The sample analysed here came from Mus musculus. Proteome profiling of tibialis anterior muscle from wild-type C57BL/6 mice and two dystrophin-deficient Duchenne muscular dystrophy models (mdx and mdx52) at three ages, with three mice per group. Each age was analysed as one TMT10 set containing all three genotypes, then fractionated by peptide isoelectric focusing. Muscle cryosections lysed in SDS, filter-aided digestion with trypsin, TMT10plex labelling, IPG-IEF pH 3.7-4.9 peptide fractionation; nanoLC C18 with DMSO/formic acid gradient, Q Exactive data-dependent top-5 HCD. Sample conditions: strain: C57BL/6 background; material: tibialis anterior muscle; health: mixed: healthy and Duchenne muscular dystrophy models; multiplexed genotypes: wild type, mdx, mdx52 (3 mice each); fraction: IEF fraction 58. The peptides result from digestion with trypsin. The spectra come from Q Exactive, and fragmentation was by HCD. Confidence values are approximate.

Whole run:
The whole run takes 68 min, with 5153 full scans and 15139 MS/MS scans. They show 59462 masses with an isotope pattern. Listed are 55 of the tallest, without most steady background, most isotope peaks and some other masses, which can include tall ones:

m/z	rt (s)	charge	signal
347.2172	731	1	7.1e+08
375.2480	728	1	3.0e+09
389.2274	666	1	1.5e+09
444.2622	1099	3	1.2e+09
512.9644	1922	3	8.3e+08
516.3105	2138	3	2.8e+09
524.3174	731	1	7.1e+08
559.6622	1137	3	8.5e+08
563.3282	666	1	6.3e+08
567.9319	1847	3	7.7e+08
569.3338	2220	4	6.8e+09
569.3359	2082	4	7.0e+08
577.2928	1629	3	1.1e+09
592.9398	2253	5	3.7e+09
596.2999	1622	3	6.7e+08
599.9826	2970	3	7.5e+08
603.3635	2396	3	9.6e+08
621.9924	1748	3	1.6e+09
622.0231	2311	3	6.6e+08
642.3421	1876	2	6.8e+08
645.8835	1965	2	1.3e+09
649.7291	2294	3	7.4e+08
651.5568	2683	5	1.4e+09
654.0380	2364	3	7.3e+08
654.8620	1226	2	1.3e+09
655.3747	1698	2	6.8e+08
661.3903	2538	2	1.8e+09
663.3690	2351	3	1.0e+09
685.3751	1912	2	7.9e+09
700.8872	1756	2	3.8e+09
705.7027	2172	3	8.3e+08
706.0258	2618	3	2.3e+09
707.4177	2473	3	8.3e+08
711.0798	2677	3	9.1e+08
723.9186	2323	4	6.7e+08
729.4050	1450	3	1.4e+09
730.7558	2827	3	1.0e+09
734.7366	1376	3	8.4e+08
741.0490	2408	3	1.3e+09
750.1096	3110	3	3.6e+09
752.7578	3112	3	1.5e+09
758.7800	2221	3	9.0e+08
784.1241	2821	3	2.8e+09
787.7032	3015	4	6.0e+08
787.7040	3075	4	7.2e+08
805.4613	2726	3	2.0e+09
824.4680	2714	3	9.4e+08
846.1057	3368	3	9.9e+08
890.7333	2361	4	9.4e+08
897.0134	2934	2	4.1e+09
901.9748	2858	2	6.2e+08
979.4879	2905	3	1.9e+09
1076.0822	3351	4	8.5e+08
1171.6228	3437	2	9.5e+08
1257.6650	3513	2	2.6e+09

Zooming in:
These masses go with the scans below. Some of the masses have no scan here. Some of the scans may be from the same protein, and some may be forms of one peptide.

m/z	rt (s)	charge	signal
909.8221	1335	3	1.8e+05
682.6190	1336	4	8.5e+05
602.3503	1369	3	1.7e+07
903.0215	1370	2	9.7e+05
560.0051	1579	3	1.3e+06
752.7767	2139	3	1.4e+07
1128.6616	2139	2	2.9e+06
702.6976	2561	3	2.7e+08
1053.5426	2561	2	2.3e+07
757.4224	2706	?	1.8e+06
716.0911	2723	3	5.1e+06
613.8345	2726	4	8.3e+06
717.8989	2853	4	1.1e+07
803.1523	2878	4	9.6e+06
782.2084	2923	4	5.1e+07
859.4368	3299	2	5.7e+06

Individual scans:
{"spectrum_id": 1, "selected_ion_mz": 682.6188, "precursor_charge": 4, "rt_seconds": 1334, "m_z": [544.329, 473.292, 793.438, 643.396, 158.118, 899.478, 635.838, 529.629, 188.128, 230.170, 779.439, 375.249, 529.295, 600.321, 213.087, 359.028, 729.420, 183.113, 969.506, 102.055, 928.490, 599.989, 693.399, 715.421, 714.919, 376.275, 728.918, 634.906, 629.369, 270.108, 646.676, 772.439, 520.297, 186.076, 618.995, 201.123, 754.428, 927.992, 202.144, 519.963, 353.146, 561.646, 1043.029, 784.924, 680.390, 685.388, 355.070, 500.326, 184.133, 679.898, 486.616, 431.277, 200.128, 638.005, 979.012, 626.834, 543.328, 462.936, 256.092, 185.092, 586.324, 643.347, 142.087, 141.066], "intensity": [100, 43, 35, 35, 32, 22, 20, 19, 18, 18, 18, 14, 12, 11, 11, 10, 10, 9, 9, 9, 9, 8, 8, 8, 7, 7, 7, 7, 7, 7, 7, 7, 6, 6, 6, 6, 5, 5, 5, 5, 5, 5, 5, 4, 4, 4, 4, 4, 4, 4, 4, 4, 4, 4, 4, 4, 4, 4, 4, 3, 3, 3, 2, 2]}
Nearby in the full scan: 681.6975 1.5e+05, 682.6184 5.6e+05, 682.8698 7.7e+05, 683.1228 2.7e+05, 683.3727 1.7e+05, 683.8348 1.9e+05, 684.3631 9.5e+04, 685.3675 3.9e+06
Best hit: [+229.1629]-QK[+229.1629]QREEQAEPDGTEVAD[-18.0106]K[+229.1629] - high
Annotated peaks:
376.275 y1
473.292 y2
544.329 y3
643.396 y4
772.439 y5
500.326 b4 2+
629.369 b6 2+
693.399 b7 2+
728.918 b8 2+
793.438 b9 2+
529.295 b9 3+
561.646 b10 3+
899.478 b11 2+
599.989 b11 3+
927.992 b12 2+
618.995 b12 3+
1043.029 b14 2+
754.428 y5-H2O
784.924 b9-NH3 2+
969.506 b13-H2O 2+
185.092 internal PD-CO
213.087 internal PD
270.108 internal PDG
102.055 Imm-E
230.170 tag ion
529.629 b9 3+ 13C
600.321 b11 3+ 13C
729.420 b8 2+ 13C
928.490 b12 2+ 13C

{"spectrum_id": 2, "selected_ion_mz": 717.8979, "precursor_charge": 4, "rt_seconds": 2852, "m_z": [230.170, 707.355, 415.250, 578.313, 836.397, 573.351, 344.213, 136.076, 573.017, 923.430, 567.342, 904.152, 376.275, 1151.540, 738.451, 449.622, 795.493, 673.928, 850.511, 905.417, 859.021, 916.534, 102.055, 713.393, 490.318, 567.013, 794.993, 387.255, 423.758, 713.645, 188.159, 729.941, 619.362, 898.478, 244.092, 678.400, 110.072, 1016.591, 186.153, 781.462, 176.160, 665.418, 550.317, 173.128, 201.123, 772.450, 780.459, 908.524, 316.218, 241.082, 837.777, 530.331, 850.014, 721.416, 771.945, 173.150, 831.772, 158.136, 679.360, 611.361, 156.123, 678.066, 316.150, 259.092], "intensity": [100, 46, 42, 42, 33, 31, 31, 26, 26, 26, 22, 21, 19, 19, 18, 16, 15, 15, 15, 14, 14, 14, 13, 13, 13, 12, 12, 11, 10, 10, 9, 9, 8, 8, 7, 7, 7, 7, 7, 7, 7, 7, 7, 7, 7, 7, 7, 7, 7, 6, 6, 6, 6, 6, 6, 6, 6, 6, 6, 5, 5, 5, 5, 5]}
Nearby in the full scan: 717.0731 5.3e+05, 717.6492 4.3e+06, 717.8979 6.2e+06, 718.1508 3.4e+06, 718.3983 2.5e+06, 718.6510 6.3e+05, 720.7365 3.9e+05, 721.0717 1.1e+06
Best hit: [+229.1629]-NAYEESLDQLETLK[+229.1629]RENK[+229.1629] isolated at M+1 - very high
Annotated peaks:
376.275 y1
490.318 y2
619.362 y3
673.928 y7 2+
449.622 y7 3+
738.451 y8 2+
794.993 y9 2+
530.331 y9 3+
859.021 y10 2+
573.017 y10 3+
916.534 y11 2+
611.361 y11 3+
1016.591 y13 2+
678.066 y13 3+
344.213 b1
415.250 b2
578.313 b3
707.355 b4
836.397 b5
923.430 b6
1151.540 b8
665.418 y7-NH3 2+
729.941 y8-NH3 2+
850.014 y10-H2O 2+
850.511 y10-NH3 2+
905.417 b6-H2O
316.218 a1
387.255 a2
550.317 a3
679.360 a4
713.393 precursor-NH3 4+
173.128 internal SL-CO
201.123 internal SL
241.082 internal EE-H2O
244.092 internal DQ
259.092 internal EE
316.150 internal SLD
102.055 Imm-E
136.076 Imm-Y
230.170 tag ion
573.351 y10 3+ 13C
678.400 y13 3+ 13C
713.645 precursor-NH3 4+ 13C
795.493 y9 2+ 13C

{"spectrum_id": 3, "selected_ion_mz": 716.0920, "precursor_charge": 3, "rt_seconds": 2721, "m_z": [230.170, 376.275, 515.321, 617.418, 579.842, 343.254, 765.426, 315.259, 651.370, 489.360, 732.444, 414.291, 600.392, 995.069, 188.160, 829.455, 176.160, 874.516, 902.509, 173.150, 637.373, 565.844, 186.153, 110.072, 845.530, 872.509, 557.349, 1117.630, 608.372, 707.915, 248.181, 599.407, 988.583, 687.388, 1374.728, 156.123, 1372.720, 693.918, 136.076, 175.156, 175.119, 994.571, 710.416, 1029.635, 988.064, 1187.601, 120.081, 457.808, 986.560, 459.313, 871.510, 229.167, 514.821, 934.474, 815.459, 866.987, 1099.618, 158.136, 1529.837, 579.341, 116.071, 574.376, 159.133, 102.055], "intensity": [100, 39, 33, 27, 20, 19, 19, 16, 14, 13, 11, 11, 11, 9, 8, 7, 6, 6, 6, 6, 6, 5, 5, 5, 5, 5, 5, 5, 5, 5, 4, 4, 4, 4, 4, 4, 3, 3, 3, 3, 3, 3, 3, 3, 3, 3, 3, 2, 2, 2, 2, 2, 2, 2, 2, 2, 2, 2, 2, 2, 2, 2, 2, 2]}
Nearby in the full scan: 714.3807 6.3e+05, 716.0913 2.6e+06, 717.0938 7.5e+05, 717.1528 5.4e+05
Best hit: [+229.1629]-IAE[+14.0157]K[+229.1629]DEE[+14.0157]IDQLK[+229.1629] - high
Annotated peaks:
376.275 y1
489.360 y2
617.418 y3
732.444 y4
845.530 y5
988.583 y6
1117.630 y7
866.987 y10 2+
902.509 y11 2+
343.254 b1
414.291 b2
557.349 b3
457.808 b4 2+
1029.635 b5
515.321 b5 2+
579.842 b6 2+
651.370 b7 2+
707.915 b8 2+
1529.837 b9
765.426 b9 2+
829.455 b10 2+
599.407 y3-H2O
600.392 y3-NH3
1099.618 y7-H2O
315.259 a1
710.416 precursor-NH3 3+
687.388 internal AE[+14.0157]K[+229.1629]D
102.055 Imm-E
230.170 tag ion

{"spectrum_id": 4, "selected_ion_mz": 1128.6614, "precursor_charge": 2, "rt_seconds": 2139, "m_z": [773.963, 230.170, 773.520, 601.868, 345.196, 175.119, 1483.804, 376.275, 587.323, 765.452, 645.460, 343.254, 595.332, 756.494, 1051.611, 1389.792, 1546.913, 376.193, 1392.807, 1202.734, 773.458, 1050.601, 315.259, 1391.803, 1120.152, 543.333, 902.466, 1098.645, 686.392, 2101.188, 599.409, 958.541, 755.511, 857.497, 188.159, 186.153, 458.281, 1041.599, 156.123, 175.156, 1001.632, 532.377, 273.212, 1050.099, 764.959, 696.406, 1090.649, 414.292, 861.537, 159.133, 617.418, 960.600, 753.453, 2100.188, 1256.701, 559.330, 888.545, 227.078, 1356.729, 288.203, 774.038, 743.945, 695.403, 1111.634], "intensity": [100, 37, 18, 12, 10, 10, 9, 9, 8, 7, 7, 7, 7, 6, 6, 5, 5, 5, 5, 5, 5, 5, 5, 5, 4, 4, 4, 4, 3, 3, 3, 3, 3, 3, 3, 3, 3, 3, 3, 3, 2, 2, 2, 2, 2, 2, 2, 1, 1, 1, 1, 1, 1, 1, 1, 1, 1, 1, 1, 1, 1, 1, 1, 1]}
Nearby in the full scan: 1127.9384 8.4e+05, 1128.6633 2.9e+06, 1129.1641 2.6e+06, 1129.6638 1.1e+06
Best hit: [+229.1629]-IAEK[+229.1629]D[-18.0106]EEIDQLK[+229.1629]R - moderate; else [+229.1629]-IAEK[+229.1629]DEE[-18.0106]IDQLK[+229.1629]R - very low; else [+229.1629]-IAEK[+229.1629]DE[-18.0106]EIDQLK[+229.1629]R - very low
Same sequence; the site is what is uncertain.
Annotated peaks (top candidate):
175.119 y1
532.377 y2
645.460 y3
773.520 y4
888.545 y5
1001.632 y6
1356.729 y9
857.497 y10 2+
343.254 b1
414.292 b2
543.333 b3
1483.804 b9
1041.599 b12 2+
755.511 y4-H2O
756.494 y4-NH3
315.259 a1
1120.152 precursor-NH3 2+
599.409 internal QLK[+229.1629]
230.170 tag ion

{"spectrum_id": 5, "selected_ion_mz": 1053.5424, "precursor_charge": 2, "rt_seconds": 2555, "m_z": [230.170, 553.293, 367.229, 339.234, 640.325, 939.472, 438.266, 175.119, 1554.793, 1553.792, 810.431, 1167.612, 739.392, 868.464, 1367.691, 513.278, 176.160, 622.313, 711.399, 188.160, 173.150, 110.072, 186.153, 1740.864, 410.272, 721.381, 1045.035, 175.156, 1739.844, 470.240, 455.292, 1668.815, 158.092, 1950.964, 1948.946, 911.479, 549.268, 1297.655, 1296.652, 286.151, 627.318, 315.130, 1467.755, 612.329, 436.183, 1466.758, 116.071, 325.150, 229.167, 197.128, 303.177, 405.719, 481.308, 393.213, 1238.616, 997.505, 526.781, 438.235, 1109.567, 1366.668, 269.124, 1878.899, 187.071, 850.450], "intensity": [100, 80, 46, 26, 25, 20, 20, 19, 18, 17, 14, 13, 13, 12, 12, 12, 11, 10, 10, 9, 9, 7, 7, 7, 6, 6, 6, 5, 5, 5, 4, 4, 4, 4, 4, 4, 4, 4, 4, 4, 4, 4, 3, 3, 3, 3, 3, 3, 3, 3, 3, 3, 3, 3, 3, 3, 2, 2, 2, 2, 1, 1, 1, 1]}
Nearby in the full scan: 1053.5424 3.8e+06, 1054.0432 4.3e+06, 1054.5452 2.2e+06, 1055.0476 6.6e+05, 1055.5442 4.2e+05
Best hit: [+229.1629]-HADSVAELGEQID[-18.0106]NLQR - high
Annotated peaks:
175.119 y1
303.177 y2
627.318 y5
868.464 y7
997.505 y8
1167.612 y10
1296.652 y11
1367.691 y12
1466.758 y13
1553.792 y14
1668.815 y15
1739.844 y16
367.229 b1
438.266 b2
553.293 b3
640.325 b4
739.392 b5
810.431 b6
939.472 b7
526.781 b8 2+
1109.567 b9
1238.616 b10
1366.668 b11
158.092 y1-NH3
286.151 y2-NH3
513.278 y4-NH3
850.450 y7-H2O
622.313 b4-H2O
721.381 b5-H2O
339.234 a1
410.272 a2
612.329 a4
711.399 a5
911.479 a7
1045.035 precursor-NH3 2+
187.071 internal AD
315.130 internal GEQ
325.150 internal ID[-18.0106]N
438.235 internal ID[-18.0106]NL
110.072 Imm-H
230.170 tag ion
1297.655 y11 13C
1467.755 y13 13C
1554.793 y14 13C

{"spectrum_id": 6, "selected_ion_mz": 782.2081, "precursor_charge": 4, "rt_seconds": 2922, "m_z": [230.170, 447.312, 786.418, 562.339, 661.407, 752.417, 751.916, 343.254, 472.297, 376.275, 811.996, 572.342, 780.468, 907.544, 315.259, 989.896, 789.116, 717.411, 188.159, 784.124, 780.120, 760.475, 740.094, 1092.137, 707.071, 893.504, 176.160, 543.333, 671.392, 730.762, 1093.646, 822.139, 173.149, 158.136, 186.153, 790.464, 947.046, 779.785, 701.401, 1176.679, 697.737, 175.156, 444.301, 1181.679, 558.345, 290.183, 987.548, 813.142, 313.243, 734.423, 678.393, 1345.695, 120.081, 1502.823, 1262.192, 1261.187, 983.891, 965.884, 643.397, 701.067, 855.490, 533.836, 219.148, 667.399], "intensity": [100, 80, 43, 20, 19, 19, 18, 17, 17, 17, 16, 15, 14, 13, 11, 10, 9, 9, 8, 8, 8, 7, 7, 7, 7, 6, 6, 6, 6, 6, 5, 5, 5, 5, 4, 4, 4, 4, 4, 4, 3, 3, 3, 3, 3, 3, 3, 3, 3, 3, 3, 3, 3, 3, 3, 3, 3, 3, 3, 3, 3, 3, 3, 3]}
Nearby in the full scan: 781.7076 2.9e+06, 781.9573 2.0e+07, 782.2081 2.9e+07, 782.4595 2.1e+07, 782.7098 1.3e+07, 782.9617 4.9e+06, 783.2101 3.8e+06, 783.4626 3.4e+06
Best hit: [+229.1629]-IEAQNK[+229.1629]P[+15.9949]FDAK[+229.1629]SSVFVVDAK[+229.1629] - moderate
Annotated peaks:
376.275 y1
447.312 y2
562.339 y3
661.407 y4
760.475 y5
907.544 y6
1093.646 y8
343.254 b1
472.297 b2
543.333 b3
671.392 b4
678.393 b12 3+
855.490 b17 3+
643.397 y4-H2O
315.259 a1
444.301 a2
120.081 Imm-F
230.170 tag ion

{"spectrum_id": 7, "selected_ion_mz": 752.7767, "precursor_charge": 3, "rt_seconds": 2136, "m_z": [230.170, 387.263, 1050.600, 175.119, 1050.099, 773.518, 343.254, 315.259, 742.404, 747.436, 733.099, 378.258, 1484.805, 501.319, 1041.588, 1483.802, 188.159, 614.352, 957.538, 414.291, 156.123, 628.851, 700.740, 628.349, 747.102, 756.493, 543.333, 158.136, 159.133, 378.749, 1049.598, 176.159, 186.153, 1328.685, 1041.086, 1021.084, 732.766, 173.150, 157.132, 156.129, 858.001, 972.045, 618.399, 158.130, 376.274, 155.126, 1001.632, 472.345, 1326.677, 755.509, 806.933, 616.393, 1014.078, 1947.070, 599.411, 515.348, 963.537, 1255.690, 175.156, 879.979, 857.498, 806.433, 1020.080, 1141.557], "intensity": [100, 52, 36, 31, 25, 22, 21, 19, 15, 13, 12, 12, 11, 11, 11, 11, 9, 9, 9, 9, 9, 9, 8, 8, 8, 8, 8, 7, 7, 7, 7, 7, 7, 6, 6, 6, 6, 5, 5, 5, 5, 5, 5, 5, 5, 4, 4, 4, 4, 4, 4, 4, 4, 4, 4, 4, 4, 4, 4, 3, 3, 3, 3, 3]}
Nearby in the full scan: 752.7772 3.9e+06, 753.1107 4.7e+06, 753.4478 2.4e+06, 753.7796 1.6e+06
Against scan 3, this peptide measures about 110.05 Da heavier. The peaks in common include scan 3's b1 and b2. Shifted by that mass, divided by the ion's charge: scan 3's y11 2+ to 957.538 (y12 2+ here).
Best hit: [+229.1629]-IAEK[+229.1629]D[-18.0106]EEIDQLK[+229.1629]R - moderate; else [+229.1629]-IAEK[+229.1629]DEE[-18.0106]IDQLK[+229.1629]R - very low; else [+229.1629]-IAEK[+229.1629]DE[-18.0106]EIDQLK[+229.1629]R - very low
Same sequence; the site is what is uncertain.
Annotated peaks (top candidate):
175.119 y1
773.518 y4
387.263 y4 2+
1001.632 y6
501.319 y6 2+
857.498 y10 2+
957.538 y12 2+
343.254 b1
414.291 b2
543.333 b3
1255.690 b7
628.349 b7 2+
1483.802 b9
742.404 b9 2+
806.433 b10 2+
755.509 y4-H2O
756.493 y4-NH3
378.749 y4-NH3 2+
315.259 a1
747.102 precursor-NH3 3+
599.411 internal QLK[+229.1629]
230.170 tag ion
628.851 b7 2+ 13C
747.436 precursor-NH3 3+ 13C
806.933 b10 2+ 13C
858.001 y10 2+ 13C
1484.805 b9 13C

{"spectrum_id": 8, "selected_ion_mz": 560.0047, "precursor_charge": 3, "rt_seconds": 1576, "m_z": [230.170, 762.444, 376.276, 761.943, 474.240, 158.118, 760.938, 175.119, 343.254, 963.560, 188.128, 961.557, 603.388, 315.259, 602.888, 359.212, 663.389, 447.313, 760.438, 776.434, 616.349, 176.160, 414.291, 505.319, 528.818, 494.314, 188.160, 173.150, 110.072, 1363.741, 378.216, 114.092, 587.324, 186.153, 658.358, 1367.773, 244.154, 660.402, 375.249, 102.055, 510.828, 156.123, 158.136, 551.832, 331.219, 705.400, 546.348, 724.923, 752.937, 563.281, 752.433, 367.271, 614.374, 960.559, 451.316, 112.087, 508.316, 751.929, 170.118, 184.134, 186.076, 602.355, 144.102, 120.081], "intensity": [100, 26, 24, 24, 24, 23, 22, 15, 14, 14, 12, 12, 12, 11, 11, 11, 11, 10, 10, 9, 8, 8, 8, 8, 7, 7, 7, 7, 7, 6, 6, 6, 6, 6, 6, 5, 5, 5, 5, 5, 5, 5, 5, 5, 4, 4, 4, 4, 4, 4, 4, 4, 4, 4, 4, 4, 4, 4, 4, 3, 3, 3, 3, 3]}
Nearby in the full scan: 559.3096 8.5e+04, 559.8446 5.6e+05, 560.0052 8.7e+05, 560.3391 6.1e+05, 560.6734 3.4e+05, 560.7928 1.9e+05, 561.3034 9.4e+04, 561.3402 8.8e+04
Best hit: [+229.1629]-EDLAK[+229.1629]SEAK[+229.1629] - very high
Annotated peaks:
376.276 y1
447.313 y2
663.389 y4
510.828 y5 2+
546.348 y6 2+
602.888 y7 2+
660.402 y8 2+
359.212 b1
474.240 b2
587.324 b3
658.358 b4
508.316 b5 2+
551.832 b6 2+
616.349 b7 2+
331.219 a1
102.055 Imm-E
230.170 tag ion
603.388 y7 2+ 13C

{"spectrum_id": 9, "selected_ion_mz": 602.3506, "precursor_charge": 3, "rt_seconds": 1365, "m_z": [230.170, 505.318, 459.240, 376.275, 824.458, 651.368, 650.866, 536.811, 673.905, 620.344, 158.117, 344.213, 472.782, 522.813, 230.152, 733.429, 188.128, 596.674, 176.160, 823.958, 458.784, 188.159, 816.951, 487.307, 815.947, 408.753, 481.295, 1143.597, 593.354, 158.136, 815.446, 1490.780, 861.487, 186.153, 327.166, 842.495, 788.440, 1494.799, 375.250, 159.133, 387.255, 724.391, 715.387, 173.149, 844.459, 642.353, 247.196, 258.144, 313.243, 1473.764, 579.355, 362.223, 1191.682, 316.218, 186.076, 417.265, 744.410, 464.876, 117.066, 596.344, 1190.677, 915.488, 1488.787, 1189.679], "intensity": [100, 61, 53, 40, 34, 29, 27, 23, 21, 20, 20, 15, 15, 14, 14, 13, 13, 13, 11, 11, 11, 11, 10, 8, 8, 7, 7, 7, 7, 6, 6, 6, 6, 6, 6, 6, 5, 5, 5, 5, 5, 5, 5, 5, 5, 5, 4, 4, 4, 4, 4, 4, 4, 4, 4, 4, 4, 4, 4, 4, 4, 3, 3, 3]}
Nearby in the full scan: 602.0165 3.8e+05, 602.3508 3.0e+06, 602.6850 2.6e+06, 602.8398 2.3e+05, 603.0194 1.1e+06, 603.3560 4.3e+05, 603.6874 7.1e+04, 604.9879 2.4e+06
Best hit: [+229.1629]-NDK[+229.1629]QQLDEK[+229.1629] - very high
Annotated peaks:
376.275 y1
505.318 y2
620.344 y3
733.429 y4
861.487 y5
673.905 y7 2+
344.213 b1
459.240 b2
408.753 b3 2+
472.782 b4 2+
536.811 b5 2+
593.354 b6 2+
650.866 b7 2+
715.387 b8 2+
487.307 y2-H2O
844.459 y5-NH3
642.353 b7-NH3 2+
316.218 a1
596.344 precursor-H2O 3+
596.674 precursor-NH3 3+
230.170 tag ion
651.368 b7 2+ 13C

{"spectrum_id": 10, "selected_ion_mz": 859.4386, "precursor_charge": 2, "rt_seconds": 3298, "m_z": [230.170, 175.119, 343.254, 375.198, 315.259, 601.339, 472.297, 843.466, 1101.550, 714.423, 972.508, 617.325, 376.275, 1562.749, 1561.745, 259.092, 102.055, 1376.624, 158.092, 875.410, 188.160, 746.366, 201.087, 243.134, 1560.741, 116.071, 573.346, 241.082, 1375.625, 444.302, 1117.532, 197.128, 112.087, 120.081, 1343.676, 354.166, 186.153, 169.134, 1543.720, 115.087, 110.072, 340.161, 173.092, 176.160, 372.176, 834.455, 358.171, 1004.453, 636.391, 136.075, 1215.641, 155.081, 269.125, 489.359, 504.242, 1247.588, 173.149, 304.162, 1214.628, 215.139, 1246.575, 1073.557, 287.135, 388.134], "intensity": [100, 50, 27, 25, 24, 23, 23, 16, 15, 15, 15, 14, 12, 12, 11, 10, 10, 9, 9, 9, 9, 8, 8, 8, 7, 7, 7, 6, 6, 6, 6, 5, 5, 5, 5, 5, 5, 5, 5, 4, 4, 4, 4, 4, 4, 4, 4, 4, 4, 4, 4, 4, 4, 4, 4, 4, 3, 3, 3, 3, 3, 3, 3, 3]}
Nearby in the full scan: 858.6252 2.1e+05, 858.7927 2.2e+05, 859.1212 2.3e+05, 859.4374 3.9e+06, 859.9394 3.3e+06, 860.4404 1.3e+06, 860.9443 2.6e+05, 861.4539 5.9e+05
Best hit: [+229.1629]-IEELEEEIEAER - low; else [+229.1629]-IEELEEELEAER - low
Leucine and isoleucine cannot be told apart here.
Annotated peaks (top candidate):
175.119 y1
304.162 y2
375.198 y3
504.242 y4
617.325 y5
746.366 y6
875.410 y7
1004.453 y8
1117.532 y9
1246.575 y10
1375.625 y11
343.254 b1
472.297 b2
601.339 b3
714.423 b4
843.466 b5
972.508 b6
1101.550 b7
1214.628 b8
1343.676 b9
158.092 y1-NH3
287.135 y2-NH3
358.171 y3-NH3
315.259 a1
444.302 a2
573.346 a3
1073.557 a7
173.092 internal EA-CO
201.087 internal EA
215.139 internal EL-CO
241.082 internal EE-H2O
243.134 internal EL
259.092 internal EE
354.166 internal EEL-H2O
372.176 internal EEL
388.134 internal EEE
102.055 Imm-E
112.087 Imm-R-NH3
230.170 tag ion
1215.641 b8 13C
1247.588 y10 13C
1376.624 y11 13C

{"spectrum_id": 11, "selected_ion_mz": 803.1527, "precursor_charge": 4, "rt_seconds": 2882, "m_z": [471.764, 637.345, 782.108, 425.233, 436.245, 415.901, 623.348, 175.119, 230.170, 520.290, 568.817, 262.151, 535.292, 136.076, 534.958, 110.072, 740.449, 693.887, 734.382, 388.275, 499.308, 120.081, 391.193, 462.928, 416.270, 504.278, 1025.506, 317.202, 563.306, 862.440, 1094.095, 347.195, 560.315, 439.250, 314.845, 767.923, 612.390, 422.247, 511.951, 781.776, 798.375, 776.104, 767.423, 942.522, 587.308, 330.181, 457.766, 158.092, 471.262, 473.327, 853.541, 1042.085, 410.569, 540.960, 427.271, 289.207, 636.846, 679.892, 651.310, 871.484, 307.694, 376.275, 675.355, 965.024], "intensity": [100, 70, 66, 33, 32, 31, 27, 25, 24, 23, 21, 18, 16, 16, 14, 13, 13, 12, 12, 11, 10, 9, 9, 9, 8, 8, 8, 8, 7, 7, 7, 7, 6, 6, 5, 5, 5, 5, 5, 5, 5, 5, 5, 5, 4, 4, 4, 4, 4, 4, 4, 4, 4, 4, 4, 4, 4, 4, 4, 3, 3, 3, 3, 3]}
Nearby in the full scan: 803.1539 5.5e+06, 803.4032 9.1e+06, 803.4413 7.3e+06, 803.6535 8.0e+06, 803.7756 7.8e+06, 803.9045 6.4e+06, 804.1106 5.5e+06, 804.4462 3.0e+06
Best hit: [+229.1629]-K[+100.0160]RQEAPPHIFSISDNAYQFM[+15.9949]LTDR - high
Annotated peaks:
175.119 y1
391.193 y3
504.278 y4
651.310 y5
798.375 y6
307.694 b2 2+
871.484 b4
436.245 b4 2+
942.522 b5
471.764 b5 2+
314.845 b5 3+
520.290 b6 2+
347.195 b6 3+
568.817 b7 2+
637.345 b8 2+
425.233 b8 3+
693.887 b9 2+
462.928 b9 3+
767.423 b10 2+
511.951 b10 3+
540.960 b11 3+
158.092 y1-NH3
734.382 y6-CH4SO
862.440 y7-CH4SO
1025.506 y8-CH4SO
110.072 Imm-H
120.081 Imm-F
136.076 Imm-Y
230.170 tag ion
767.923 b10 2+ 13C

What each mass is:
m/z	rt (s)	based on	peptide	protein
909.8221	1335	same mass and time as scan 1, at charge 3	[+229.1629]-QK[+229.1629]QREEQAEPDGTEVAD[-18.0106]K[+229.1629]	Myh4 (or a close relative)
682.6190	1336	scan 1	[+229.1629]-QK[+229.1629]QREEQAEPDGTEVAD[-18.0106]K[+229.1629]	Myh4 (or a close relative)
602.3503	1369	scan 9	[+229.1629]-NDK[+229.1629]QQLDEK[+229.1629]	Myh4 (or a close relative)
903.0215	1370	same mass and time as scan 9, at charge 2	[+229.1629]-NDK[+229.1629]QQLDEK[+229.1629]	Myh4 (or a close relative)
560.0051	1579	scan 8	[+229.1629]-EDLAK[+229.1629]SEAK[+229.1629]	Myh4
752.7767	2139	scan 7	[+229.1629]-IAEK[+229.1629]D[-18.0106]EEIDQLK[+229.1629]R (site uncertain)	Myh4 (or a close relative)
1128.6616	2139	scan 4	[+229.1629]-IAEK[+229.1629]D[-18.0106]EEIDQLK[+229.1629]R (site uncertain)	Myh4 (or a close relative)
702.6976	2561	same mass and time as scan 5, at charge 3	[+229.1629]-HADSVAELGEQID[-18.0106]NLQR	Myh4 (or a close relative)
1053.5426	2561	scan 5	[+229.1629]-HADSVAELGEQID[-18.0106]NLQR	Myh4 (or a close relative)
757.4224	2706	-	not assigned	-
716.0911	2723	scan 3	[+229.1629]-IAE[+14.0157]K[+229.1629]DEE[+14.0157]IDQLK[+229.1629]	Myh4 (or a close relative)
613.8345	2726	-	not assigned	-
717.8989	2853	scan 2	[+229.1629]-NAYEESLDQLETLK[+229.1629]RENK[+229.1629] isolated at M+1	Myh4 (or a close relative)
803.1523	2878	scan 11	[+229.1629]-K[+100.0160]RQEAPPHIFSISDNAYQFM[+15.9949]LTDR	Myh4 (or a close relative)
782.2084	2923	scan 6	[+229.1629]-IEAQNK[+229.1629]P[+15.9949]FDAK[+229.1629]SSVFVVDAK[+229.1629] (uncertain)	Myh4 (or a close relative), if the peptide is right
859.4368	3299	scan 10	[+229.1629]-IEELEEEIEAER (I or L uncertain)	Myh4 (or a close relative)

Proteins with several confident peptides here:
- Scans 1, 2, 3, 4, 5, 7, 8, 9, 10 and 11: 9 peptides of Myosin-4 (Myh4, Q5SX39). These scans cover residues 147-170, 369-386, 865-873, 1075-1083, 1119-1130, 1200-1216, 1490-1507 and 1580-1592 of its 1939 residues. 8 of the peptides could also come from a close relative. Scan 6 may belong here too.